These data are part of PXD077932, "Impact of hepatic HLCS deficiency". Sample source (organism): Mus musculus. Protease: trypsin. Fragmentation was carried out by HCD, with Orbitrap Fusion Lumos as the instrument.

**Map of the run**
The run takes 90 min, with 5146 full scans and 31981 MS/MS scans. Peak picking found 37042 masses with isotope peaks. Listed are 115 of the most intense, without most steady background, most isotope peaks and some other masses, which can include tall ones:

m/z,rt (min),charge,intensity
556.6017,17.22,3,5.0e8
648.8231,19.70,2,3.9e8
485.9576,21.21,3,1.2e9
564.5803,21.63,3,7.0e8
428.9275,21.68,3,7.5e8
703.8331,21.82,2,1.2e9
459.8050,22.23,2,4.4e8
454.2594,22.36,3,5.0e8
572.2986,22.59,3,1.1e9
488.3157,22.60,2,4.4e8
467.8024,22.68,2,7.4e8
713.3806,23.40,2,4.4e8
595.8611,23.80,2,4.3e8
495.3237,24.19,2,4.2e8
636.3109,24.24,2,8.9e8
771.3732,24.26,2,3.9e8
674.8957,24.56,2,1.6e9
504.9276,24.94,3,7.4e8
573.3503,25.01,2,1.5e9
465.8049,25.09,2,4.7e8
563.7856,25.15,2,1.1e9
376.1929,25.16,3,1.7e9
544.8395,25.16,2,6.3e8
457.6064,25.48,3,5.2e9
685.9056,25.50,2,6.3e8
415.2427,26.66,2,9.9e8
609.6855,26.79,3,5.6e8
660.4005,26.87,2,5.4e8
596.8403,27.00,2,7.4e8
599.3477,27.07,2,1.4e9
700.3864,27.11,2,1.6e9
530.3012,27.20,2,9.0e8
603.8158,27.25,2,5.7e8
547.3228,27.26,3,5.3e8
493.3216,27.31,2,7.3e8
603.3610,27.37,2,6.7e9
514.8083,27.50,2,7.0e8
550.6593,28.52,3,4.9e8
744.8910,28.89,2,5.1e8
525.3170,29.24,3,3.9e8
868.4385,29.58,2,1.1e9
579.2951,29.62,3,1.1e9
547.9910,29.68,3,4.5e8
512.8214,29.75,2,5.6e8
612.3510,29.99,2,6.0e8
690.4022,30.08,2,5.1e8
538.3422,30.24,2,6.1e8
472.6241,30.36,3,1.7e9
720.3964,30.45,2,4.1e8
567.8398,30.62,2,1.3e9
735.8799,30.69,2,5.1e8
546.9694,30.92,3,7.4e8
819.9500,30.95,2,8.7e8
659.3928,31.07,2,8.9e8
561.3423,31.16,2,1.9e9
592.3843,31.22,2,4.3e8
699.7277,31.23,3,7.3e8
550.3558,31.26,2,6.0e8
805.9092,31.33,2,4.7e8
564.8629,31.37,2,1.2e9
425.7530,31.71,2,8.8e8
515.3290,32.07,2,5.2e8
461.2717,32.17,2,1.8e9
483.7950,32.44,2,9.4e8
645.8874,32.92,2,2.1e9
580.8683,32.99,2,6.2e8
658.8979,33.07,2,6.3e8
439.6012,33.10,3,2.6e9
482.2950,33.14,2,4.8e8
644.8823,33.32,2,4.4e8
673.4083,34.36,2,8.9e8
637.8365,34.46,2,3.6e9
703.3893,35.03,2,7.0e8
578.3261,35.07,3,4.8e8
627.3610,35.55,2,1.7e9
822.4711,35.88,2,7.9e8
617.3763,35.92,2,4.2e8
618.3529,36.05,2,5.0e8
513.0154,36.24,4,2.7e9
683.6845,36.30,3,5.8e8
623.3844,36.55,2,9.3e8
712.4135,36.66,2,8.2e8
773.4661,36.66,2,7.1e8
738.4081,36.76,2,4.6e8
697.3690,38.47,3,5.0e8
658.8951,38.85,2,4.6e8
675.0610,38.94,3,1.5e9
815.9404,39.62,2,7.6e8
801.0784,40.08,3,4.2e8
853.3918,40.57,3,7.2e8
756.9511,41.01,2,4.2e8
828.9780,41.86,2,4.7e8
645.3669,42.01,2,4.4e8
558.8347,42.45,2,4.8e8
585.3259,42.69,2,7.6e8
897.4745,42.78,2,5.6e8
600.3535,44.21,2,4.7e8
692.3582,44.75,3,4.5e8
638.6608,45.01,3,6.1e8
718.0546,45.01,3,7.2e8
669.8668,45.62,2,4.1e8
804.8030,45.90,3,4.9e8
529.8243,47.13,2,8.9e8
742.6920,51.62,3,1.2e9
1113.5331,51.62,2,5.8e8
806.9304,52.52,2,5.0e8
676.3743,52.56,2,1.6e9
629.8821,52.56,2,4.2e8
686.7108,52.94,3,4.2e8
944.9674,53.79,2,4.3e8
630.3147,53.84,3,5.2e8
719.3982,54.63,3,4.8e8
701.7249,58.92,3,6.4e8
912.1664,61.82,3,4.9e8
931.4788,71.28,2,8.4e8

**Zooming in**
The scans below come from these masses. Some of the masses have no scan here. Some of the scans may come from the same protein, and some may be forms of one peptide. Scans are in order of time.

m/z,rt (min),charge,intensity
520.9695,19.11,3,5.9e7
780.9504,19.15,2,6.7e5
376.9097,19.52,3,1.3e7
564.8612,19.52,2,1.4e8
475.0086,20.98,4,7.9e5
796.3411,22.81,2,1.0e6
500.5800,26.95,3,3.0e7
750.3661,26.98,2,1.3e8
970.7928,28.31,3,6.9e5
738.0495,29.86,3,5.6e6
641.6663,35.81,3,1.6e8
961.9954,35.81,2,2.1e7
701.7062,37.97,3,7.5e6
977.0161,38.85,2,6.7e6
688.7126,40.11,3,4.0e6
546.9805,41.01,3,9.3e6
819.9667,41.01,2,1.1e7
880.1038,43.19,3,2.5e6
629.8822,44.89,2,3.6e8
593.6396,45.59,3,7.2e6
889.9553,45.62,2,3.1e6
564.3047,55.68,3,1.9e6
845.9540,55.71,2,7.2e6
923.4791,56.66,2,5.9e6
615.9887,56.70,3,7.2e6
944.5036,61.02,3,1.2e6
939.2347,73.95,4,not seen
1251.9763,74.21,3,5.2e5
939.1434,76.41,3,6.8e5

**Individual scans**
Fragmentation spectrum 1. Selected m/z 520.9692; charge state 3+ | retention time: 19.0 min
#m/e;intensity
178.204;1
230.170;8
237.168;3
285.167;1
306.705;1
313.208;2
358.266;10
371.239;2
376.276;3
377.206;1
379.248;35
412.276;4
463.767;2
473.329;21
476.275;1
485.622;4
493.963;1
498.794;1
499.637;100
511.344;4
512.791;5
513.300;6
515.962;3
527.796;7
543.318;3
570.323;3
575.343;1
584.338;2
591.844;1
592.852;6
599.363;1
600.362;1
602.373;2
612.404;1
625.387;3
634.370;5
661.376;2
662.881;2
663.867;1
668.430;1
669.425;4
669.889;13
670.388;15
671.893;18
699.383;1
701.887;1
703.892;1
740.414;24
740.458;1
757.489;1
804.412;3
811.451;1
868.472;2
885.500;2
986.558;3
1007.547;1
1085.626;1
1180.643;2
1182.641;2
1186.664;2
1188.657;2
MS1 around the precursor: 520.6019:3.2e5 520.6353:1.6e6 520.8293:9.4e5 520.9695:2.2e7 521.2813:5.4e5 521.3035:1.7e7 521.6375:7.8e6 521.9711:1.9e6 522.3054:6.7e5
Peak annotations:
- 376.276: y1+
- 473.329: y2+
- 237.168: y2++
- 757.489: y5+
- 379.248: y5++
- 986.558: y7+
- 1085.626: y8+
- 543.318: y8++
- 592.852: y9++
- 377.206: b1+
- 476.275: b2+
- 575.343: b3+
- 804.412: b5+
- 358.266: y1-H2O+
- 612.404: y3-NH3+
- 306.705: y3-NH3++
- 669.425: y4-NH3+
- 740.458: y5-NH3+
- 584.338: y9-NH3++
- 412.276: b2-CH4SO+
- 511.344: b3-CH4SO+
- 625.387: b4-CH4SO+
- 740.414: b5-CH4SO+
- 811.451: b6-CH4SO+
- 868.472: b7-CH4SO+
- 499.637: precursor-CH4SO+++
- 285.167: int AGR
- 230.170: cleaved tag
Interpretation: (+229.16)-M(+15.99)VVNDAGRPK(+229.16) (prob. 99%)
Source protein: Heat shock cognate 71 kDa protein (Hspa8, P63017)

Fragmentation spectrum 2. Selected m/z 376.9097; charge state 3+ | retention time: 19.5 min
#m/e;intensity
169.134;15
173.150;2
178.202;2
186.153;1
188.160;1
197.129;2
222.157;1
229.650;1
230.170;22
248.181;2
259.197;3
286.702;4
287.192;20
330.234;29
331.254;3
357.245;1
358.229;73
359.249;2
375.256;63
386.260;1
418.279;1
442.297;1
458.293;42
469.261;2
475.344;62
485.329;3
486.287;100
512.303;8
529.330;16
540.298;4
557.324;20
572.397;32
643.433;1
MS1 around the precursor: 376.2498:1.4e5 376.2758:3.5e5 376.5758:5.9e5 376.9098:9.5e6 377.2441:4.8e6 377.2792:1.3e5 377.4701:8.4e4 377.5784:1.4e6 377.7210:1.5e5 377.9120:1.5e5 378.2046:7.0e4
Peak annotations:
- 475.344: y2+
- 572.397: y3+
- 286.702: y3++
- 643.433: y4+
- 287.192: b1+
- 358.229: b2+
- 486.287: b3+
- 557.324: b4+
- 359.249: y1-NH3+
- 469.261: b3-NH3+
- 540.298: b4-NH3+
- 259.197: a1+
- 330.234: a2+
- 458.293: a3+
- 529.330: a4+
- 169.134: int PV-CO
- 197.129: int PV
- 230.170: cleaved tag
Interpretation: (+229.16)-GAQAPVK(+229.16) (prob. 99%)
Source protein: Large ribosomal subunit protein eL29 (Rpl29, P47915)

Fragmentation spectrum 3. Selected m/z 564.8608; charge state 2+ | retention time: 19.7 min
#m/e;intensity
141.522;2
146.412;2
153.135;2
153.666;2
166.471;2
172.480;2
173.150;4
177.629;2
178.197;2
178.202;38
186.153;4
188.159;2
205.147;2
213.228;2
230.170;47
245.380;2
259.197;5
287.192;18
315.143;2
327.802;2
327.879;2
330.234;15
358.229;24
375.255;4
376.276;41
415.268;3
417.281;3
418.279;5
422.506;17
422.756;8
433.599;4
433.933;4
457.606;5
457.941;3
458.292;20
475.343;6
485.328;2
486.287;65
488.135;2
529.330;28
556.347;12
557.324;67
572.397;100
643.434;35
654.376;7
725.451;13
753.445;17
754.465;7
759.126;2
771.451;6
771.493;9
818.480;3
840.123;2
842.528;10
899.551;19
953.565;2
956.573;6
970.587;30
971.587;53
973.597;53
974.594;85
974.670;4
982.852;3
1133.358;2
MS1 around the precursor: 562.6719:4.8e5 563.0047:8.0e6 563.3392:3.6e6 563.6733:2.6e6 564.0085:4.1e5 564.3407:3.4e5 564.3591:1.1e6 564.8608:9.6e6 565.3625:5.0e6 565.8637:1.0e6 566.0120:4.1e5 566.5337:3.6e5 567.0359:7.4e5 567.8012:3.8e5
The same neutral mass as scan 2, in a different charge state and at about the same time. Shared peaks include that scan's b1+, b2+, b3+, b4+, y2+, y3+ and y4+.
Peak annotations:
- 376.276: y1+
- 475.343: y2+
- 572.397: y3+
- 643.434: y4+
- 771.493: y5+
- 842.528: y6+
- 287.192: b1+
- 358.229: b2+
- 486.287: b3+
- 557.324: b4+
- 654.376: b5+
- 753.445: b6+
- 754.465: y5-NH3+
- 259.197: a1+
- 330.234: a2+
- 458.292: a3+
- 529.330: a4+
- 725.451: a6+
- 556.347: precursor-NH3++
- 230.170: cleaved tag
Interpretation: (+229.16)-GAQAPVK(+229.16) (prob. 99%)
Source protein: Large ribosomal subunit protein eL29 (Rpl29, P47915)

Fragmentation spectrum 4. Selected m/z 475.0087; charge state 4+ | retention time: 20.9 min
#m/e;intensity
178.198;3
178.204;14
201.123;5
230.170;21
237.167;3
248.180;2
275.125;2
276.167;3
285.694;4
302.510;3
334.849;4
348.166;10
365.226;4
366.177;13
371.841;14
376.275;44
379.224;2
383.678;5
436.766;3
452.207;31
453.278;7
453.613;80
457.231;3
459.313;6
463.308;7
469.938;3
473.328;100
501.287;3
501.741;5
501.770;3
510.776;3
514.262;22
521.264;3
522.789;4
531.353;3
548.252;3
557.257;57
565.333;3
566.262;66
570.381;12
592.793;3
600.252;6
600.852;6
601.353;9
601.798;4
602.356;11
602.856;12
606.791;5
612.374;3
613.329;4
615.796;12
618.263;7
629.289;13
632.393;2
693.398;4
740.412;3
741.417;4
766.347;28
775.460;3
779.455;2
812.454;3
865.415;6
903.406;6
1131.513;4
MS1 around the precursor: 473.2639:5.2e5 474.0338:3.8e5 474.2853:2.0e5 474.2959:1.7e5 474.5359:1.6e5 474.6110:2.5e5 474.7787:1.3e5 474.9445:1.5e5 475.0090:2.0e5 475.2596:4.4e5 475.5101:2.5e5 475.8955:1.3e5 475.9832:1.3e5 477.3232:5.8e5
Peak annotations:
- 376.275: y1+
- 473.328: y2+
- 237.167: y2++
- 570.381: y3+
- 285.694: y3++
- 366.177: b3+
- 618.263: b5+
- 1131.513: b9+
- 566.262: b9++
- 615.796: b10++
- 348.166: b3-H2O+
- 600.252: b5-H2O+
- 557.257: b9-H2O++
- 606.791: b10-H2O++
- 201.123: a2+
- 275.125: int HH
- 514.262: int DIRE
- 230.170: cleaved tag
Interpretation: EVHHDIREDVPPPK(+229.16) (prob. 99%)
Source protein: Coxsackievirus and adenovirus receptor homolog (Cxadr, P97792)

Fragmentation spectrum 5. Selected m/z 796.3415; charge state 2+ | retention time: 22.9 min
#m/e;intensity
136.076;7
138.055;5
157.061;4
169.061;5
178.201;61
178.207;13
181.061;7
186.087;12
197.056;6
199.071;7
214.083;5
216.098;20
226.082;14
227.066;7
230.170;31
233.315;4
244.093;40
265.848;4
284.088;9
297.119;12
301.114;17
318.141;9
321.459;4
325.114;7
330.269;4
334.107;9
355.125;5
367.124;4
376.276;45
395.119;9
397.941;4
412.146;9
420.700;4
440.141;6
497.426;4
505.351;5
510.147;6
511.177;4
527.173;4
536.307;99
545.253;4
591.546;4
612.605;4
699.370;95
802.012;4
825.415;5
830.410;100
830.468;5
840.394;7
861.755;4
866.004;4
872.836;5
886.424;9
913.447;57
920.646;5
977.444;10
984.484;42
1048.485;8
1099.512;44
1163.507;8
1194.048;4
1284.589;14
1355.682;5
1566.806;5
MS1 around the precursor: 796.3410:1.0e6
Peak annotations:
- 376.276: y1+
- 536.307: y2+
- 699.370: y3+
- 830.410: y4+
- 977.444: y5+
- 1048.485: y6+
- 1163.507: y7+
- 244.093: b2+
- 301.114: b3+
- 913.447: y5-CH4SO+
- 984.484: y6-CH4SO+
- 1099.512: y7-CH4SO+
- 1284.589: y9-CH4SO+
- 226.082: b2-H2O+
- 227.066: b2-NH3+
- 284.088: b3-NH3+
- 412.146: b4-NH3+
- 527.173: b5-NH3+
- 216.098: a2+
- 186.087: int GQ
- 334.107: int DAM(+15.99)
- 136.076: immonium Y
- 230.170: cleaved tag
Interpretation: NEGQDAM(+15.99)MYC(+57.02)K(+229.16) (prob. 99%)
Source protein: Neuroplastin (Nptn, P97300)

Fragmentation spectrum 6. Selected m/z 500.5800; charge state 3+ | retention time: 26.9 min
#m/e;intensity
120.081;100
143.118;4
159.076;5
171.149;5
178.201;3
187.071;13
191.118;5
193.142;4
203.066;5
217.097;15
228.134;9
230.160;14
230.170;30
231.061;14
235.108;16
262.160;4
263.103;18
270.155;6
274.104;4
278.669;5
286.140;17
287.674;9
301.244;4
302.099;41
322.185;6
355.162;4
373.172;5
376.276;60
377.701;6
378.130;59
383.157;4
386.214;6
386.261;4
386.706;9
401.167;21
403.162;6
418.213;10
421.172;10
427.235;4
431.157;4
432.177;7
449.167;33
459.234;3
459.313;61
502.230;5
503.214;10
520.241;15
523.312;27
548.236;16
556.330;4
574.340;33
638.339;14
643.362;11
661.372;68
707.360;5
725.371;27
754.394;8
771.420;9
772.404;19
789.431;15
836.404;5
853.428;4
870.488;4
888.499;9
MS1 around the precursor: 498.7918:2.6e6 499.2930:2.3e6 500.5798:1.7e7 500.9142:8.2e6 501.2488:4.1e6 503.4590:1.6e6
Peak annotations:
- 376.276: y1+
- 523.312: y2+
- 262.160: y2++
- 638.339: y3+
- 725.371: y4+
- 853.428: y5+
- 263.103: b2+
- 378.130: b3+
- 449.167: b4+
- 548.236: b5+
- 459.313: y2-CH4SO+
- 230.160: y2-CH4SO++
- 574.340: y3-CH4SO+
- 661.372: y4-CH4SO+
- 707.360: y4-H2O+
- 789.431: y5-CH4SO+
- 836.404: y5-NH3+
- 418.213: y5-H2O++
- 888.499: y6-CH4SO+
- 431.157: b4-H2O+
- 235.108: a2+
- 421.172: a4+
- 520.241: a5+
- 159.076: int DA-CO
- 187.071: int DA
- 203.066: int SD
- 228.134: int VQ
- 231.061: int DD
- 286.140: int DAV
- 302.099: int DDA
- 401.167: int DDAV
- 120.081: immonium F
- 230.170: cleaved tag
Interpretation: FDDAVVQSDM(+15.99)K(+229.16) (prob. 99%)
Source protein: Heat shock cognate 71 kDa protein (Hspa8, P63017)

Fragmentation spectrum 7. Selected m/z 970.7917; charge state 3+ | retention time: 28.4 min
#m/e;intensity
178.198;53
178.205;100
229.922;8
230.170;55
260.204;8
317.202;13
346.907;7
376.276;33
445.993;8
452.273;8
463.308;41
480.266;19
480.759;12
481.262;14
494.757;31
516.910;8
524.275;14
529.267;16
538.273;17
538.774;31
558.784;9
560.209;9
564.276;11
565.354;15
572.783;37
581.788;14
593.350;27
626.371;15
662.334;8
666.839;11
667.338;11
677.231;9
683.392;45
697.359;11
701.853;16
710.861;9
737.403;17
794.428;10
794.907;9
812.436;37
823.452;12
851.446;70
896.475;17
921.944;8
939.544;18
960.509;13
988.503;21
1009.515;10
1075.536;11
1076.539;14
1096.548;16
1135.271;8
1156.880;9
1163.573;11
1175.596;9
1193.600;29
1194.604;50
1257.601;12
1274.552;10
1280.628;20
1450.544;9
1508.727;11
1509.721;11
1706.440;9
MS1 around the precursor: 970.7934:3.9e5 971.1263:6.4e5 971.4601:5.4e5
Peak annotations:
- 376.276: y1+
- 463.308: y2+
- 626.371: y3+
- 683.392: y4+
- 812.436: y5+
- 1257.601: y9+
- 317.202: b1+
- 480.266: b2+
- 593.350: b3+
- 737.403: b5+
- 851.446: b6+
- 988.503: b7+
- 494.757: b7++
- 1075.536: b8+
- 538.273: b8++
- 581.788: b9++
- 666.839: b11++
- 794.428: y5-H2O+
- 1009.515: y7-CH4SO+
- 1096.548: y8-CH4SO+
- 1193.600: y9-CH4SO+
- 1280.628: y10-CH4SO+
- 529.267: b8-H2O++
- 572.783: b9-H2O++
- 452.273: a2+
- 565.354: a3+
- 823.452: a6+
- 960.509: a7+
- 230.170: cleaved tag
- 667.338: b11++ isotope
- 1076.539: b8+ isotope
Interpretation: (+229.16)-SYIGSNHSSLGSM(+15.99)SPSNM(+15.99)EGYSK(+229.16) (prob. 99%)
Source protein: Coxsackievirus and adenovirus receptor homolog (Cxadr, P97792)

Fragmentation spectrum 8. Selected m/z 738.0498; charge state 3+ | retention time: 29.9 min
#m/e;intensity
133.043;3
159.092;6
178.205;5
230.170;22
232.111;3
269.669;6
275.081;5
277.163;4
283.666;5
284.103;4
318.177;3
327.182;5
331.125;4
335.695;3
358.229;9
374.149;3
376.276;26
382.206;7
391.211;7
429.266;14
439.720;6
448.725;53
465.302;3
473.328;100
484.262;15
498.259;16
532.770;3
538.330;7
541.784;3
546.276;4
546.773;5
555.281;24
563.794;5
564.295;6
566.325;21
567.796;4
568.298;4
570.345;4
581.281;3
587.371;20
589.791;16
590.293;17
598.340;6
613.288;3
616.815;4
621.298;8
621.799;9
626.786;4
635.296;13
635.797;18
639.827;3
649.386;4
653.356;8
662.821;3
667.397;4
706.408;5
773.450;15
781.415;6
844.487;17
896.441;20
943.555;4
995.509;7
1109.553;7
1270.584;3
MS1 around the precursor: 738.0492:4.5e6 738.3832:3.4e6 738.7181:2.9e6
Peak annotations:
- 376.276: y1+
- 473.328: y2+
- 587.371: y3+
- 773.450: y4+
- 844.487: y5+
- 943.555: y6+
- 358.229: b1+
- 429.266: b2+
- 566.325: b3+
- 283.666: b3++
- 653.356: b4+
- 327.182: b4++
- 781.415: b5+
- 391.211: b5++
- 896.441: b6+
- 448.725: b6++
- 995.509: b7+
- 498.259: b7++
- 1109.553: b8+
- 555.281: b8++
- 635.296: b9++
- 570.345: y3-NH3+
- 318.177: b4-H2O++
- 382.206: b5-H2O++
- 439.720: b6-H2O++
- 546.276: b8-H2O++
- 626.786: b9-NH3++
- 538.330: a3+
- 275.081: int NC(+57.02)
- 331.125: int SQD
- 374.149: int VNC(+57.02)
- 133.043: immonium C(cam)
- 159.092: immonium W
- 230.170: cleaved tag
- 546.773: b8-H2O++ isotope
- 635.797: b9++ isotope
Interpretation: (+229.16)-QAHSQDVNC(+57.02)VAWNPK(+229.16) (prob. 99%)
Source protein: Probable cytosolic iron-sulfur protein assembly protein CIAO1 (Ciao1, Q99KN2)

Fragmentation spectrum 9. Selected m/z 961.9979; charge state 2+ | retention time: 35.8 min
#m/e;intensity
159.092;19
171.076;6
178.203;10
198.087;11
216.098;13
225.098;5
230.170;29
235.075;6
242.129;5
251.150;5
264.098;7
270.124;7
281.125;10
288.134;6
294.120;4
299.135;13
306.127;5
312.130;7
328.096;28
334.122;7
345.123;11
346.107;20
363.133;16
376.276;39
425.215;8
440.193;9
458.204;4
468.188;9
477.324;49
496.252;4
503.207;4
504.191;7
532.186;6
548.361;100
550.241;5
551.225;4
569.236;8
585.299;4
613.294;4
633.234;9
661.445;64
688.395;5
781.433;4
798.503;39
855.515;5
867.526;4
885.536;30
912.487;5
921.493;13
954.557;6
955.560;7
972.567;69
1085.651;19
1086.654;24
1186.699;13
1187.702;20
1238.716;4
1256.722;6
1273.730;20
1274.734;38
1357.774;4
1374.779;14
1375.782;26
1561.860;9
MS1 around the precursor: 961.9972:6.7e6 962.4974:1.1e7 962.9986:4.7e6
Peak annotations:
- 376.276: y1+
- 477.324: y2+
- 548.361: y3+
- 661.445: y4+
- 798.503: y5+
- 885.536: y6+
- 972.567: y7+
- 1085.651: y8+
- 1186.699: y9+
- 1273.730: y10+
- 1374.779: y11+
- 216.098: b2+
- 363.133: b3+
- 867.526: y6-H2O+
- 954.557: y7-H2O+
- 198.087: b2-H2O+
- 299.135: b3-CH4SO+
- 345.123: b3-H2O+
- 346.107: b3-NH3+
- 532.186: b4-NH3+
- 633.234: b5-NH3+
- 225.098: int SH
- 235.075: int SM(+15.99)
- 251.150: int HL
- 270.124: int WT-H2O
- 288.134: int WT
- 294.120: int SSH-H2O
- 306.127: int M(+15.99)W-CO
- 312.130: int SSH
- 334.122: int M(+15.99)W
- 425.215: int ISSH
- 159.092: immonium W
- 230.170: cleaved tag
- 955.560: y7-H2O+ isotope
- 1086.654: y8+ isotope
Interpretation: QSM(+15.99)WTSTISSHLATK(+229.16) (prob. 99%)
Source protein: Dihydropteridine reductase (Qdpr, Q8BVI4)

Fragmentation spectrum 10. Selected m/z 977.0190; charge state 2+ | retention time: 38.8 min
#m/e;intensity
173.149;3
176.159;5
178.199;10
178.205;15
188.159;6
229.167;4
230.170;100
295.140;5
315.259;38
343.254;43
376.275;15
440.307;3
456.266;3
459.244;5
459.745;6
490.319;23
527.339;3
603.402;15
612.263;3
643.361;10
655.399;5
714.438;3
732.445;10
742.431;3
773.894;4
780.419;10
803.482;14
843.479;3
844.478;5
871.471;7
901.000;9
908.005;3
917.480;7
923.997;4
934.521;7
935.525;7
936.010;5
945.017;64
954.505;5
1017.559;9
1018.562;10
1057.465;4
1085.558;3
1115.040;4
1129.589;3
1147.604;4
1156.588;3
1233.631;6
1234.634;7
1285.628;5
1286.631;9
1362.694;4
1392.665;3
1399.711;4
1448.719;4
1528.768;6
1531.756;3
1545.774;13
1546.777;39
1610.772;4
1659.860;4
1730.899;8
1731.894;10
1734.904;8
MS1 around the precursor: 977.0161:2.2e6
Peak annotations:
- 376.275: y1+
- 490.319: y2+
- 603.402: y3+
- 732.445: y4+
- 803.482: y5+
- 934.521: y6+
- 343.254: b1+
- 440.307: b2+
- 527.339: b3+
- 655.399: b4+
- 742.431: b5+
- 871.471: b6+
- 714.438: y4-H2O+
- 1017.559: y7-CH4SO+
- 1233.631: y9-CH4SO+
- 1448.719: y11-CH4SO+
- 1545.774: y12-CH4SO+
- 954.505: b7-CH4SO+
- 1156.588: b9-CH4SO+
- 1285.628: b10-CH4SO+
- 315.259: a1+
- 843.479: a6+
- 230.170: cleaved tag
- 844.478: a6+ isotope
- 935.525: y6+ isotope
- 1018.562: y7-CH4SO+ isotope
- 1234.634: y9-CH4SO+ isotope
- 1286.631: b10-CH4SO+ isotope
- 1546.777: y12-CH4SO+ isotope
Interpretation: (+229.16)-LPSQSEM(+15.99)MAEINK(+229.16) selected as M+1 (prob. 98%)
Source protein: Flavin-containing monooxygenase 5 (Fmo5, P97872)

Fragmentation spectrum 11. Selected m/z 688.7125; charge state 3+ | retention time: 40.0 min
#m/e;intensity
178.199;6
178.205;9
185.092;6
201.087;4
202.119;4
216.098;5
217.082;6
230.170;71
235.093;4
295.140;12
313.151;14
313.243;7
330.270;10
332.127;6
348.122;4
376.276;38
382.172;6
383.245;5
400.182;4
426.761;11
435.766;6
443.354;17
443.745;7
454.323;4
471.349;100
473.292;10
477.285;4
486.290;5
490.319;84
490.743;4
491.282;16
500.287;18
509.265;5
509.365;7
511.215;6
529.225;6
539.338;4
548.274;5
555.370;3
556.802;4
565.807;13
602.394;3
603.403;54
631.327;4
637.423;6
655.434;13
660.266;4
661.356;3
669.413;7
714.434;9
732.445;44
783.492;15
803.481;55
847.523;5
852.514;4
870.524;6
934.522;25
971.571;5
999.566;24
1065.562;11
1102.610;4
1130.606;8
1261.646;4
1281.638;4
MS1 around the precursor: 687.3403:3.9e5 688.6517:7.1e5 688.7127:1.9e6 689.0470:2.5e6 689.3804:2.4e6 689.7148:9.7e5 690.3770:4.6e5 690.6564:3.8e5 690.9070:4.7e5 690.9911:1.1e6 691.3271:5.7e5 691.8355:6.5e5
Peak annotations:
- 376.276: y1+
- 490.319: y2+
- 603.403: y3+
- 732.445: y4+
- 803.481: y5+
- 934.522: y6+
- 1065.562: y7+
- 1281.638: y9+
- 471.349: b2+
- 655.434: b4+
- 783.492: b5+
- 870.524: b6+
- 435.766: b6++
- 999.566: b7+
- 500.287: b7++
- 1130.606: b8+
- 565.807: b8++
- 1261.646: b9+
- 631.327: b9++
- 473.292: y2-NH3+
- 714.434: y4-H2O+
- 454.323: b2-NH3+
- 637.423: b4-H2O+
- 383.245: b5-H2O++
- 852.514: b6-H2O+
- 426.761: b6-H2O++
- 491.282: b7-H2O++
- 556.802: b8-H2O++
- 330.270: a1+
- 443.354: a2+
- 971.571: a7+
- 1102.610: a8+
- 185.092: int PS
- 201.087: int AE
- 216.098: int SQ
- 217.082: int SE
- 295.140: int PSQ-H2O
- 313.151: int PSQ
- 332.127: int MAE
- 348.122: int SEM
- 400.182: int PSQS
- 529.225: int PSQSE
- 660.266: int PSQSEM
- 230.170: cleaved tag
Interpretation: K(+229.16)LPSQSEMMAEINK(+229.16) (prob. 90%); (+229.16)-KLPSQSEMMAEINK(+229.16) (prob. 10%)
Same sequence; the site is what is uncertain.
Source protein: Flavin-containing monooxygenase 5 (Fmo5, P97872)

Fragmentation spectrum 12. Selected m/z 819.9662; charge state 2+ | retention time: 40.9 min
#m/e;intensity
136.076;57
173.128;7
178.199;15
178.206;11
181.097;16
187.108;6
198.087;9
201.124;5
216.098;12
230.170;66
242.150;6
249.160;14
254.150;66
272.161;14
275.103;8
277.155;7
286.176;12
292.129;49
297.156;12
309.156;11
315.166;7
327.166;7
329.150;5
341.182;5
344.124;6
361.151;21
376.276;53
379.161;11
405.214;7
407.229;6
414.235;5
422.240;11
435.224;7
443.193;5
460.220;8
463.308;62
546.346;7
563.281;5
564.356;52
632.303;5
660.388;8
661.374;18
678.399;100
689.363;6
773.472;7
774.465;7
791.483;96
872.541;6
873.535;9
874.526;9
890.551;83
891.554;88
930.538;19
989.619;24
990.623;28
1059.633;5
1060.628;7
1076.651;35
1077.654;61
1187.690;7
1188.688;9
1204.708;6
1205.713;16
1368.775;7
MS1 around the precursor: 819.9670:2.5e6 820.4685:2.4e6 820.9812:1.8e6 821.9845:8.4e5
Peak annotations:
- 376.276: y1+
- 463.308: y2+
- 564.356: y3+
- 678.399: y4+
- 791.483: y5+
- 890.551: y6+
- 989.619: y7+
- 1076.651: y8+
- 1204.708: y9+
- 272.161: b3+
- 435.224: b4+
- 563.281: b5+
- 546.346: y3-H2O+
- 660.388: y4-H2O+
- 661.374: y4-NH3+
- 773.472: y5-H2O+
- 872.541: y6-H2O+
- 1059.633: y8-NH3+
- 1187.690: y9-NH3+
- 254.150: b3-H2O+
- 632.303: b6-H2O+
- 407.229: a4+
- 173.128: int SI-CO
- 187.108: int SV
- 198.087: int QS-H2O
- 201.124: int SI
- 216.098: int QS
- 249.160: int IY-CO
- 277.155: int IY
- 286.176: int SVV
- 292.129: int YQ
- 297.156: int QSV-H2O
- 315.166: int QSV
- 361.151: int YQS-H2O
- 379.161: int YQS
- 405.214: int IYQ
- 414.235: int QSVV
- 136.076: immonium Y
- 230.170: cleaved tag
- 891.554: y6+ isotope
- 990.623: y7+ isotope
- 1060.628: y8-NH3+ isotope
- 1188.688: y9-NH3+ isotope
Interpretation: ASIYQSVVINTSK(+229.16) (prob. 99%)
Source protein: Flavin-containing monooxygenase 5 (Fmo5, P97872)

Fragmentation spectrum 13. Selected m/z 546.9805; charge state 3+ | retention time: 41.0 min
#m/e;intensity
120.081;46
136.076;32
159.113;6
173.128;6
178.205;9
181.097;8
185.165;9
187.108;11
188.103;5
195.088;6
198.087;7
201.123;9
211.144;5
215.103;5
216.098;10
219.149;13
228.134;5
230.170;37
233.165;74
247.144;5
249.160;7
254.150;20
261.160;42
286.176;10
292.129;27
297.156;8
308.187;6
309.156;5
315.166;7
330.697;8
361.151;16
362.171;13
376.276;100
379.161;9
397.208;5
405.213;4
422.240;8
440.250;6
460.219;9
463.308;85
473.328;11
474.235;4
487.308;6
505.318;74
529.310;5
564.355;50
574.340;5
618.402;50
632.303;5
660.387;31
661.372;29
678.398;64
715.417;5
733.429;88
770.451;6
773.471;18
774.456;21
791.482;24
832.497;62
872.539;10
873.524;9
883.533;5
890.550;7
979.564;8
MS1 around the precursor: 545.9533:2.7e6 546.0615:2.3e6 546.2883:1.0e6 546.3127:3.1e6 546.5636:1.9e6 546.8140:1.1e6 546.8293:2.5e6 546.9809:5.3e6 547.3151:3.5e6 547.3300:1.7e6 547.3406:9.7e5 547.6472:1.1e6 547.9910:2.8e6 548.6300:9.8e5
The same neutral mass as scan 12, at another charge and at about the same time. The peaks in common include that scan's y1+, y2+, y3+, y4+, y5+ and y6+.
Peak annotations:
- 376.276: y1+
- 463.308: y2+
- 564.355: y3+
- 678.398: y4+
- 791.482: y5+
- 890.550: y6+
- 660.387: y4-H2O+
- 661.372: y4-NH3+
- 330.697: y4-H2O++
- 773.471: y5-H2O+
- 774.456: y5-NH3+
- 872.539: y6-H2O+
- 873.524: y6-NH3+
- 254.150: b3-H2O+
- 632.303: b6-H2O+
- 286.176: int SVV
- 297.156: int QSV-H2O
- 315.166: int QSV
- 361.151: int YQS-H2O
- 379.161: int YQS
- 405.213: int IYQ
- 136.076: immonium Y
- 230.170: cleaved tag
Interpretation: ASIYQSVVINTSK(+229.16) (prob. 99%)
Source protein: Flavin-containing monooxygenase 5 (Fmo5, P97872)

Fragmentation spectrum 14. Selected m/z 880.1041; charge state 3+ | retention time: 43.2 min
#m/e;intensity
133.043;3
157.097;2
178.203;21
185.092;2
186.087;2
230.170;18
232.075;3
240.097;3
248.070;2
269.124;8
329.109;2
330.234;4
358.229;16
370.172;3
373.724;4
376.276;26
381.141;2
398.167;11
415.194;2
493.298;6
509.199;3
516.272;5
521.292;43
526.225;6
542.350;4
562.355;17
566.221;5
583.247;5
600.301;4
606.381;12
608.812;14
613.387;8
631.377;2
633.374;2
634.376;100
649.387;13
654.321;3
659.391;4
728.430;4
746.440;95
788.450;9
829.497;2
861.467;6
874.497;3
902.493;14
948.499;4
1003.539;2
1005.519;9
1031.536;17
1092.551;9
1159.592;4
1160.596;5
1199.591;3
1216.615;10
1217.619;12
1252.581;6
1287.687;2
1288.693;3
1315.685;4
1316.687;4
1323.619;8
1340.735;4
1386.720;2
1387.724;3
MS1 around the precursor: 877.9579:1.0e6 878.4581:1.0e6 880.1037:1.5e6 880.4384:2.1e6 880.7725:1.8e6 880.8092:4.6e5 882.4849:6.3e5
Peak annotations:
- 376.276: y1+
- 562.355: y2+
- 649.387: y3+
- 746.440: y4+
- 373.724: y4++
- 861.467: y5+
- 948.499: y6+
- 1005.519: y7+
- 1092.551: y8+
- 1252.581: y9+
- 1323.619: y10+
- 358.229: b1+
- 521.292: b2+
- 634.376: b3+
- 788.450: b5+
- 902.493: b6+
- 1031.536: b7+
- 1159.592: b8+
- 1216.615: b9+
- 1315.685: b10+
- 1386.720: b11+
- 631.377: y3-H2O+
- 728.430: y4-H2O+
- 1199.591: b9-NH3+
- 330.234: a1+
- 493.298: a2+
- 606.381: a3+
- 874.497: a6+
- 1003.539: a7+
- 1287.687: a10+
- 157.097: int GV
- 185.092: int PS
- 186.087: int QG
- 232.075: int AC(+57.02)
- 248.070: int C(+57.02)S
- 269.124: int PGN
- 398.167: int PGNE
- 526.225: int PGNEQ
- 583.247: int PGNEQG
- 133.043: immonium C(cam)
- 230.170: cleaved tag
- 1160.596: b8+ isotope
- 1217.619: b9+ isotope
- 1288.693: a10+ isotope
- 1316.687: b10+ isotope
- 1387.724: b11+ isotope
Interpretation: (+229.16)-QYLPGNEQGVAC(+57.02)SGSDPSWK(+229.16) (prob. 99%)
Source protein: Probable cytosolic iron-sulfur protein assembly protein CIAO1 (Ciao1, Q99KN2)

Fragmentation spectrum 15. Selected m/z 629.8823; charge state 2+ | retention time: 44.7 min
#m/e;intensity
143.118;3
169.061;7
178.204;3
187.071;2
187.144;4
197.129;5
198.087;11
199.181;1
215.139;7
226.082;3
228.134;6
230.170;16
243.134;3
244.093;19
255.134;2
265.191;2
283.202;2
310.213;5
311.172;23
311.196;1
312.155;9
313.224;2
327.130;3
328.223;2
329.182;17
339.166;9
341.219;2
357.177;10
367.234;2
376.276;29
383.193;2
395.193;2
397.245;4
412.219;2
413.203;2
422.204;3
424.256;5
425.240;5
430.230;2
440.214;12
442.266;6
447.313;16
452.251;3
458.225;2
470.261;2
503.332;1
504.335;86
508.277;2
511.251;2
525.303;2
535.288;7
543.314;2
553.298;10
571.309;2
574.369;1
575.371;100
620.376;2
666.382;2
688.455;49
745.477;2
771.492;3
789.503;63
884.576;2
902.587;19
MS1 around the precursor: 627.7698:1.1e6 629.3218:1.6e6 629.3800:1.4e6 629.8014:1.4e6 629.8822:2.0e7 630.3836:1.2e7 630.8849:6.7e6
Peak annotations:
- 376.276: y1+
- 447.313: y2+
- 504.335: y3+
- 575.371: y4+
- 688.455: y5+
- 789.503: y6+
- 902.587: y7+
- 187.071: b2+
- 244.093: b3+
- 357.177: b4+
- 470.261: b5+
- 571.309: b6+
- 771.492: y6-H2O+
- 884.576: y7-H2O+
- 169.061: b2-H2O+
- 226.082: b3-H2O+
- 339.166: b4-H2O+
- 452.251: b5-H2O+
- 553.298: b6-H2O+
- 666.382: b7-H2O+
- 329.182: a4+
- 442.266: a5+
- 543.314: a6+
- 187.144: int LT-CO
- 197.129: int LT-H2O
- 215.139: int LT
- 228.134: int GGL
- 310.213: int LLT-H2O
- 328.223: int LLT
- 341.219: int GGLL
- 230.170: cleaved tag
Interpretation: EGGLLTLAGAK(+229.16) (prob. 99%)
Source protein: Dihydropteridine reductase (Qdpr, Q8BVI4)

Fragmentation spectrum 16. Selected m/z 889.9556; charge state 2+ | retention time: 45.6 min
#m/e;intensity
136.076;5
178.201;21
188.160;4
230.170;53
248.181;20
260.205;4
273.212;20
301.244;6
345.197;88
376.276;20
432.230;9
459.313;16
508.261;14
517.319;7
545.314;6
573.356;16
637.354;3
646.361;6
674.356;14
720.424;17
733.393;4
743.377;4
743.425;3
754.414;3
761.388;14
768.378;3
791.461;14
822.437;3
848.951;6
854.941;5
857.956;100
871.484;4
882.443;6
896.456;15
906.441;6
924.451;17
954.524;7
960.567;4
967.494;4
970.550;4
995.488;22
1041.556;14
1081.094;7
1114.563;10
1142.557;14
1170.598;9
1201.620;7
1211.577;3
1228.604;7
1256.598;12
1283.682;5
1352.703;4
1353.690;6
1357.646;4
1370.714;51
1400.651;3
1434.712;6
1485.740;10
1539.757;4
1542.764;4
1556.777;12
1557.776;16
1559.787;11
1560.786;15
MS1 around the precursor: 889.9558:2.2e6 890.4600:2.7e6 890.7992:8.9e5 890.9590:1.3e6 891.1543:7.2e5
Peak annotations:
- 376.276: y1+
- 637.354: y3+
- 1434.712: y10+
- 345.197: b1+
- 432.230: b2+
- 545.314: b3+
- 674.356: b4+
- 761.388: b5+
- 924.451: b6+
- 995.488: b7+
- 1142.557: b8+
- 1256.598: b9+
- 459.313: y2-CH4SO+
- 573.356: y3-CH4SO+
- 720.424: y4-CH4SO+
- 791.461: y5-CH4SO+
- 954.524: y6-CH4SO+
- 1041.556: y7-CH4SO+
- 1170.598: y8-CH4SO+
- 1283.682: y9-CH4SO+
- 1370.714: y10-CH4SO+
- 743.377: b5-H2O+
- 906.441: b6-H2O+
- 517.319: a3+
- 646.361: a4+
- 733.393: a5+
- 896.456: a6+
- 967.494: a7+
- 1114.563: a8+
- 1228.604: a9+
- 857.956: precursor-CH4SO++
- 136.076: immonium Y
- 230.170: cleaved tag
Interpretation: (+229.16)-N(+0.98)SLESYAFNM(+15.99)K(+229.16) (prob. 99%)
Source protein: Heat shock cognate 71 kDa protein (Hspa8, P63017)

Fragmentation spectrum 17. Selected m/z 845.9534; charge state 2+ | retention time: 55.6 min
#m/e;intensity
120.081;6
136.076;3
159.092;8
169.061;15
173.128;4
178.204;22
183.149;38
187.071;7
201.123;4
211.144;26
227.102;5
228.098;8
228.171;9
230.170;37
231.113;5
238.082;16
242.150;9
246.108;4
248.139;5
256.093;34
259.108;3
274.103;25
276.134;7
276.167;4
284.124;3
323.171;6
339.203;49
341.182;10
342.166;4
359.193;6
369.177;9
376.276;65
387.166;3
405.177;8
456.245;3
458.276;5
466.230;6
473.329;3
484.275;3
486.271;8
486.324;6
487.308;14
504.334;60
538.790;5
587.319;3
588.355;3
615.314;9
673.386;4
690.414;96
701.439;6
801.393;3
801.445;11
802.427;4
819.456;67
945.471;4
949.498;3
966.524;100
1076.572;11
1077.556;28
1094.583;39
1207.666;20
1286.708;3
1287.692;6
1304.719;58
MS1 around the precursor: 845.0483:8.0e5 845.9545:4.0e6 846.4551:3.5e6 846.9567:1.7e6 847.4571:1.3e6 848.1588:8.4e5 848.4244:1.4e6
Peak annotations:
- 376.276: y1+
- 504.334: y2+
- 690.414: y3+
- 819.456: y4+
- 966.524: y5+
- 1094.583: y6+
- 1207.666: y7+
- 1304.719: y8+
- 187.071: b2+
- 274.103: b3+
- 486.324: y2-H2O+
- 487.308: y2-NH3+
- 673.386: y3-NH3+
- 801.445: y4-H2O+
- 802.427: y4-NH3+
- 949.498: y5-NH3+
- 1076.572: y6-H2O+
- 1077.556: y6-NH3+
- 538.790: y6-H2O++
- 1286.708: y8-H2O+
- 1287.692: y8-NH3+
- 169.061: b2-H2O+
- 256.093: b3-H2O+
- 369.177: b4-H2O+
- 466.230: b5-H2O+
- 246.108: a3+
- 173.128: int SL-CO
- 183.149: int LP-CO
- 201.123: int SL
- 211.144: int LP
- 242.150: int LQ
- 248.139: int QF-CO
- 276.134: int QF
- 339.203: int PLQ
- 387.166: int QFE-H2O
- 405.177: int QFE
- 486.271: int PLQF
- 615.314: int PLQFE
- 801.393: int PLQFEW
- 120.081: immonium F
- 159.092: immonium W
- 230.170: cleaved tag
Interpretation: EGSLPLQFEWQK(+229.16) (prob. 99%)
Source protein: Coxsackievirus and adenovirus receptor homolog (Cxadr, P97792)

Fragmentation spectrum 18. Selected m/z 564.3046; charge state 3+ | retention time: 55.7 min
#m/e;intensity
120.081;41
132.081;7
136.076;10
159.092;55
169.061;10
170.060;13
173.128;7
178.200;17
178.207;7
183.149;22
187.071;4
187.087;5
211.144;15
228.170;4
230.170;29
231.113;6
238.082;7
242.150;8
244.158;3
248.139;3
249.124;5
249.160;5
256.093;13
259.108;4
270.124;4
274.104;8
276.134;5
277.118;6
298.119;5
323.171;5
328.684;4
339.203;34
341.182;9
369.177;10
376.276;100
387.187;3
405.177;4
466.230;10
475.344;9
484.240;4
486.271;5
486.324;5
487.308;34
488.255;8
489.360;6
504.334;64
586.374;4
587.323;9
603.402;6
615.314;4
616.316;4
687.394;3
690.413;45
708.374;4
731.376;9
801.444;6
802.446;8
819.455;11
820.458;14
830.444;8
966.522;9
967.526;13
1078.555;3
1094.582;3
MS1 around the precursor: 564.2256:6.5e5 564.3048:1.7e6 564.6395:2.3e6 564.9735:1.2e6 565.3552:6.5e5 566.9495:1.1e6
Same neutral mass as scan 17, at another charge and at about the same time. Shared peaks include scan 17's b2+, b3+, y1+, y2+, y3+, y4+, y5+ and y6+.
Peak annotations:
- 376.276: y1+
- 504.334: y2+
- 690.413: y3+
- 819.455: y4+
- 966.522: y5+
- 1094.582: y6+
- 187.071: b2+
- 274.104: b3+
- 387.187: b4+
- 484.240: b5+
- 486.324: y2-H2O+
- 487.308: y2-NH3+
- 244.158: y2-NH3++
- 801.444: y4-H2O+
- 169.061: b2-H2O+
- 256.093: b3-H2O+
- 369.177: b4-H2O+
- 466.230: b5-H2O+
- 183.149: int LP-CO
- 211.144: int LP
- 242.150: int LQ
- 248.139: int QF-CO
- 249.124: int FE-CO
- 259.108: int FE-H2O
- 276.134: int QF
- 277.118: int FE
- 339.203: int PLQ
- 405.177: int QFE
- 486.271: int PLQF
- 615.314: int PLQFE
- 120.081: immonium F
- 159.092: immonium W
- 230.170: cleaved tag
Interpretation: EGSLPLQFEWQK(+229.16) (prob. 99%)
Source protein: Coxsackievirus and adenovirus receptor homolog (Cxadr, P97792)

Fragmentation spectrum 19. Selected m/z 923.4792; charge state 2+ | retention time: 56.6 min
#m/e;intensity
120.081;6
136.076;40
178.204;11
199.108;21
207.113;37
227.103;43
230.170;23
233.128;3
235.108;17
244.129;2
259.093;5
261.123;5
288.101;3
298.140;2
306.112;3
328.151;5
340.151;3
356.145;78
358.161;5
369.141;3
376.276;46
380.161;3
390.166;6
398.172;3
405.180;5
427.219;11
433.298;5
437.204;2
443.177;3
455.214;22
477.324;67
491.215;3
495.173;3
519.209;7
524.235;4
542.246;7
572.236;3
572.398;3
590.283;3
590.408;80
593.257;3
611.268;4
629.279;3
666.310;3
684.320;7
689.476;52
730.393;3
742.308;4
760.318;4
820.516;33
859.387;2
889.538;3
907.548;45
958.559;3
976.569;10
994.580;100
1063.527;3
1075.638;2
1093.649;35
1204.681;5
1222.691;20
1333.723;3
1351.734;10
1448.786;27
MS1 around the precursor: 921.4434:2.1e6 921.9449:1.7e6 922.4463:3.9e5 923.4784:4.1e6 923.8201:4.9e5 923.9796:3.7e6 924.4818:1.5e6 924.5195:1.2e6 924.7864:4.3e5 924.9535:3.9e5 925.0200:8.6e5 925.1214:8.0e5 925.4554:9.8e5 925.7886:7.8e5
Peak annotations:
- 376.276: y1+
- 477.324: y2+
- 590.408: y3+
- 689.476: y4+
- 820.516: y5+
- 907.548: y6+
- 994.580: y7+
- 1093.649: y8+
- 1222.691: y9+
- 1351.734: y10+
- 1448.786: y11+
- 235.108: b2+
- 398.172: b3+
- 572.398: y3-H2O+
- 889.538: y6-H2O+
- 976.569: y7-H2O+
- 1075.638: y8-H2O+
- 1204.681: y9-H2O+
- 1333.723: y10-H2O+
- 380.161: b3-H2O+
- 207.113: a2+
- 199.108: int PE-CO
- 227.103: int PE
- 233.128: int YP-CO
- 259.093: int EE
- 261.123: int YP
- 288.101: int SSM-H2O
- 306.112: int SSM
- 340.151: int EEV-H2O
- 356.145: int PEE
- 358.161: int EEV
- 390.166: int YPE
- 405.180: int VSSM
- 455.214: int PEEV
- 519.209: int YPEE
- 542.246: int PEEVS
- 629.279: int PEEVSS
- 120.081: immonium F
- 136.076: immonium Y
- 230.170: cleaved tag
Interpretation: SFYPEEVSSMVLTK(+229.16) (prob. 99%)
Source protein: Heat shock cognate 71 kDa protein (Hspa8, P63017)

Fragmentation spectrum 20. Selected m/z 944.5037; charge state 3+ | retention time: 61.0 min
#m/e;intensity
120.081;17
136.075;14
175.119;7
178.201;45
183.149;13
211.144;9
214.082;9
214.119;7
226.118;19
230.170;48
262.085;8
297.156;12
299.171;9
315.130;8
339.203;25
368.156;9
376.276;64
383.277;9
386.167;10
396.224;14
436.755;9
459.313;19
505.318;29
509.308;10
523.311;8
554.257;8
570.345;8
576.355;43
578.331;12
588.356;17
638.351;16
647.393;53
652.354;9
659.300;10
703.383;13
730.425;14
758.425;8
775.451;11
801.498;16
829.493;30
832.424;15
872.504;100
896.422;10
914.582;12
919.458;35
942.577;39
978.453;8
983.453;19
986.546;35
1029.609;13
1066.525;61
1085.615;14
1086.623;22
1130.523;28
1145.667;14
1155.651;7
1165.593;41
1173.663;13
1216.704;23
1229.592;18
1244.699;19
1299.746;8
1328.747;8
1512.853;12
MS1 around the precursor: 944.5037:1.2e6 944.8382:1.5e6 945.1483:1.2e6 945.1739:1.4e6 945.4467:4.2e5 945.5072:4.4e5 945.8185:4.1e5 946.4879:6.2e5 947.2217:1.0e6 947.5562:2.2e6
Peak annotations:
- 376.276: y1+
- 505.318: y2+
- 576.355: y3+
- 647.393: y4+
- 775.451: y5+
- 872.504: y6+
- 436.755: y6++
- 986.546: y7+
- 1085.615: y8+
- 758.425: y5-NH3+
- 214.082: b3-H2O+
- 315.130: b4-H2O+
- 386.167: b5-H2O+
- 659.300: b8-H2O+
- 978.453: b11-H2O+
- 297.156: int PQA
- 299.171: int LQG
- 339.203: int PLQ
- 396.224: int PLQG
- 509.308: int PLQGL
- 638.351: int PLQGLE
- 120.081: immonium F
- 230.170: cleaved tag
Interpretation: SSGTASSVAFTPLQGLEIVNPQAAEK(+229.16) (prob. 90%)
Source protein: U4/U6 small nuclear ribonucleoprotein Prp31 (Prpf31, Q8CCF0)

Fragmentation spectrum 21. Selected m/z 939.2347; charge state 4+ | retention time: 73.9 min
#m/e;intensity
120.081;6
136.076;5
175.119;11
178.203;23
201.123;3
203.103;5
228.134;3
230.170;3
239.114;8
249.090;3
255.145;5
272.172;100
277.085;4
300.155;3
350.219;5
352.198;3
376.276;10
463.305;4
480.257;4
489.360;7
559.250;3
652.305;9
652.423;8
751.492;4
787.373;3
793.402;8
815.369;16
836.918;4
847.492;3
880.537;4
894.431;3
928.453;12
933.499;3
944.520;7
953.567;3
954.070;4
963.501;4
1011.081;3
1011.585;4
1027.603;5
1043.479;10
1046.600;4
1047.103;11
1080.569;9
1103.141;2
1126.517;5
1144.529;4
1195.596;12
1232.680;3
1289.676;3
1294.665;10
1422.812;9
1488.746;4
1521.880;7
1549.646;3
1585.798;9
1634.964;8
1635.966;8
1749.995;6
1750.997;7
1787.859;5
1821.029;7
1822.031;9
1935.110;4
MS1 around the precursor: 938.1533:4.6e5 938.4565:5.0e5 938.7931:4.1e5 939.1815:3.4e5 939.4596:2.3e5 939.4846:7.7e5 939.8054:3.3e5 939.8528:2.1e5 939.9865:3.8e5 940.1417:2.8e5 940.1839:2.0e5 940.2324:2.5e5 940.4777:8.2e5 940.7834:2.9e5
Peak annotations:
- 175.119: y1+
- 272.172: y2+
- 944.520: y8+
- 847.492: y15++
- 953.567: y17++
- 1011.081: y18++
- 1046.600: y19++
- 1103.141: y20++
- 239.114: b2+
- 352.198: b3+
- 480.257: b4+
- 652.305: b6+
- 815.369: b7+
- 928.453: b8+
- 1043.479: b9+
- 1144.529: b10+
- 1549.646: b13+
- 255.145: y2-NH3+
- 1126.517: b10-H2O+
- 787.373: a7+
- 228.134: int NI
- 249.090: int TM(+15.99)
- 277.085: int M(+15.99)E
- 300.155: int IAD
- 120.081: immonium F
- 136.076: immonium Y
- 954.070: y17++ isotope
- 1011.585: y18++ isotope
- 1047.103: y19++ isotope
Interpretation: HTIQGDYIDTM(+15.99)EEIADLVGVRPNILPLVFTDPR (prob. 99%)
Source protein: Flavin-containing monooxygenase 5 (Fmo5, P97872)

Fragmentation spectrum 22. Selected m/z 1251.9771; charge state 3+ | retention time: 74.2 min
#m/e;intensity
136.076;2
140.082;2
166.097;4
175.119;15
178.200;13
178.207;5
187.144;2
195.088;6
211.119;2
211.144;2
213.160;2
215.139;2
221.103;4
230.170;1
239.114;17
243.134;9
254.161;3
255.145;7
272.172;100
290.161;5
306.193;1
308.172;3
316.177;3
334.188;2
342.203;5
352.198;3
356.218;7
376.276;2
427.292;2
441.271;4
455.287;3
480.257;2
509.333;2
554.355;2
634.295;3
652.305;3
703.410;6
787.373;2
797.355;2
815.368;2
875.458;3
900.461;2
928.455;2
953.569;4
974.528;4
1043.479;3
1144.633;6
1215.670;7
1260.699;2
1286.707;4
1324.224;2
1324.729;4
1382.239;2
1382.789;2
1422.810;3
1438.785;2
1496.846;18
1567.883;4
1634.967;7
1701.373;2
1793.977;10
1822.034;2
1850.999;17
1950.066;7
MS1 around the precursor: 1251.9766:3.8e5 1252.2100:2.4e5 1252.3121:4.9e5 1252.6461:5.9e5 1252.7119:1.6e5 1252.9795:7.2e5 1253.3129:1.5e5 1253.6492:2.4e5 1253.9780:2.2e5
The same neutral mass as scan 21, in a different charge state and at about the same time. The peaks in common include that scan's b4+, b6+, b7+, b8+, b9+, y1+, y2+ and y17++.
Peak annotations:
- 175.119: y1+
- 272.172: y2+
- 953.569: y17++
- 239.114: b2+
- 352.198: b3+
- 480.257: b4+
- 652.305: b6+
- 815.368: b7+
- 928.455: b8+
- 1043.479: b9+
- 254.161: y2-H2O+
- 255.145: y2-NH3+
- 221.103: b2-H2O+
- 334.188: b3-H2O+
- 634.295: b6-H2O+
- 797.355: b7-H2O+
- 211.119: a2+
- 787.373: a7+
- 900.461: a8+
- 187.144: int TI-CO
- 211.144: int LP
- 213.160: int LV
- 215.139: int TI
- 243.134: int EI
- 136.076: immonium Y
Interpretation: HTIQGDYIDTM(+15.99)EEIADLVGVRPNILPLVFTDPR (prob. 90%)
Source protein: Flavin-containing monooxygenase 5 (Fmo5, P97872)

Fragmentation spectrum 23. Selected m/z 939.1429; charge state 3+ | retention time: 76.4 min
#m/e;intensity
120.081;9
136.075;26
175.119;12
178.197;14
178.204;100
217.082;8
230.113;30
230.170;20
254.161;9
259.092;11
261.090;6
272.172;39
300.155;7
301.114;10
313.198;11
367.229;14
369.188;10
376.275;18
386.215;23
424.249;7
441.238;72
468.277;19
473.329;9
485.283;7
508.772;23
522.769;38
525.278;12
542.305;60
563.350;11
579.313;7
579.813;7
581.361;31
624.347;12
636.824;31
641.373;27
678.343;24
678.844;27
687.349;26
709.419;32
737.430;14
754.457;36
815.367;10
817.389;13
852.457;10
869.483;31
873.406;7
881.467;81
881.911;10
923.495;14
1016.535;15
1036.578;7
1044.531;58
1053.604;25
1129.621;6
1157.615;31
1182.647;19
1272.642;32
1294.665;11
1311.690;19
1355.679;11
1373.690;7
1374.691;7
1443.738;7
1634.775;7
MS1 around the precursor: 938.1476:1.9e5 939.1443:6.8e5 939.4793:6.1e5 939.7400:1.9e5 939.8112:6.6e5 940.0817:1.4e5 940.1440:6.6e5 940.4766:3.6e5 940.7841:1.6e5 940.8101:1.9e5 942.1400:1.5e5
Peak annotations:
- 230.113: y2+
- 386.215: y3+
- 485.283: y4+
- 542.305: y5+
- 641.373: y6+
- 754.457: y7+
- 869.483: y8+
- 1053.604: y10+
- 1182.647: y11+
- 1311.690: y12+
- 367.229: b1+
- 468.277: b2+
- 581.361: b3+
- 709.419: b4+
- 881.467: b6+
- 441.238: b6++
- 1044.531: b7+
- 522.769: b7++
- 1157.615: b8+
- 579.313: b8++
- 1272.642: b9+
- 636.824: b9++
- 1373.690: b10+
- 687.349: b10++
- 817.389: b12++
- 881.911: b13++
- 369.188: y3-NH3+
- 525.278: y5-NH3+
- 624.347: y6-NH3+
- 737.430: y7-NH3+
- 852.457: y8-NH3+
- 923.495: y9-NH3+
- 1036.578: y10-NH3+
- 1294.665: y12-NH3+
- 563.350: b3-H2O+
- 1355.679: b10-H2O+
- 678.343: b10-H2O++
- 873.406: b13-NH3++
- 1016.535: a7+
- 1129.621: a8+
- 217.082: int DT
- 254.161: int RP
- 259.092: int EE
- 261.090: int ME
- 300.155: int IAD
- 301.114: int QGD
- 313.198: int GVR
- 136.075: immonium Y
- 230.170: cleaved tag
- 579.813: b8++ isotope
- 678.844: b10-H2O++ isotope
- 1374.691: b10+ isotope
Interpretation: (+229.16)-HTIQGDYIDTMEEIADLVGVRPN (prob. 99%)
Source protein: Flavin-containing monooxygenase 5 (Fmo5, P97872)

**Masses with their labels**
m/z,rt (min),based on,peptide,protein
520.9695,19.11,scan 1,(+229.16)-M(+15.99)VVNDAGRPK(+229.16),Hspa8
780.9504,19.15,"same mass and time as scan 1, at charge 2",(+229.16)-M(+15.99)VVNDAGRPK(+229.16),Hspa8
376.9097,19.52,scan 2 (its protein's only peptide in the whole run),(+229.16)-GAQAPVK(+229.16),Rpl29 (rests on one peptide)
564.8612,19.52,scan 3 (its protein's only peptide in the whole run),(+229.16)-GAQAPVK(+229.16),Rpl29 (rests on one peptide)
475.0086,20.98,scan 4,EVHHDIREDVPPPK(+229.16),Cxadr
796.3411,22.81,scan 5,NEGQDAM(+15.99)MYC(+57.02)K(+229.16),Nptn
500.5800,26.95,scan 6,FDDAVVQSDM(+15.99)K(+229.16),Hspa8
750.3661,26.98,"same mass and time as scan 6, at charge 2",FDDAVVQSDM(+15.99)K(+229.16),Hspa8
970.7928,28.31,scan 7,(+229.16)-SYIGSNHSSLGSM(+15.99)SPSNM(+15.99)EGYSK(+229.16),Cxadr
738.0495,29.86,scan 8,(+229.16)-QAHSQDVNC(+57.02)VAWNPK(+229.16),Ciao1
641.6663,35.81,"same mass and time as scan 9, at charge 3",QSM(+15.99)WTSTISSHLATK(+229.16),Qdpr
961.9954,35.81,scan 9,QSM(+15.99)WTSTISSHLATK(+229.16),Qdpr
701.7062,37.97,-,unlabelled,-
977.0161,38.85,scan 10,(+229.16)-LPSQSEM(+15.99)MAEINK(+229.16) selected as M+1,Fmo5
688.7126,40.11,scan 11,K(+229.16)LPSQSEMMAEINK(+229.16) (site uncertain),Fmo5
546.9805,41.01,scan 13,ASIYQSVVINTSK(+229.16),Fmo5
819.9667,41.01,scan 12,ASIYQSVVINTSK(+229.16),Fmo5
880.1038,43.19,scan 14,(+229.16)-QYLPGNEQGVAC(+57.02)SGSDPSWK(+229.16),Ciao1
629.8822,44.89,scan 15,EGGLLTLAGAK(+229.16),Qdpr
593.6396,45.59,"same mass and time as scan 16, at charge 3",(+229.16)-N(+0.98)SLESYAFNM(+15.99)K(+229.16),Hspa8
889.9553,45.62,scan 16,(+229.16)-N(+0.98)SLESYAFNM(+15.99)K(+229.16),Hspa8
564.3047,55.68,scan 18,EGSLPLQFEWQK(+229.16),Cxadr
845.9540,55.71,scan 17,EGSLPLQFEWQK(+229.16),Cxadr
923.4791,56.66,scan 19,SFYPEEVSSMVLTK(+229.16),Hspa8
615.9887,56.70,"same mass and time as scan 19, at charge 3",SFYPEEVSSMVLTK(+229.16),Hspa8
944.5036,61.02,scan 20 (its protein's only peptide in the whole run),SSGTASSVAFTPLQGLEIVNPQAAEK(+229.16),Prpf31 (rests on one peptide)
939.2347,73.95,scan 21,HTIQGDYIDTM(+15.99)EEIADLVGVRPNILPLVFTDPR,Fmo5
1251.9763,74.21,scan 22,HTIQGDYIDTM(+15.99)EEIADLVGVRPNILPLVFTDPR,Fmo5
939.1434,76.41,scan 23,(+229.16)-HTIQGDYIDTMEEIADLVGVRPN,Fmo5

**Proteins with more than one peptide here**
- Scans 1, 6, 16 and 19: 4 peptides of Heat shock cognate 71 kDa protein (Hspa8, P63017). These scans cover residues 78-88, 93-102, 113-126 and 540-550 of its 646 residues.
- Scans 4, 7, 17 and 18: 3 peptides of Coxsackievirus and adenovirus receptor homolog (Cxadr, P97792). These scans cover residues 166-177, 272-285 and 293-315 of its 365 residues.
- Scans 8 and 14: 2 peptides of Probable cytosolic iron-sulfur protein assembly protein CIAO1 (Ciao1, Q99KN2). These scans cover residues 223-242 and 300-314 of its 339 residues.
- Scans 9 and 15: 2 peptides of Dihydropteridine reductase (Qdpr, Q8BVI4). These scans cover residues 107-121 and 125-135 of its 241 residues.
- Scans 10, 11, 12, 13, 21, 22 and 23: 5 peptides of Flavin-containing monooxygenase 5 (Fmo5, P97872). These scans cover residues 53-65, 398-411 and 426-458 of its 533 residues.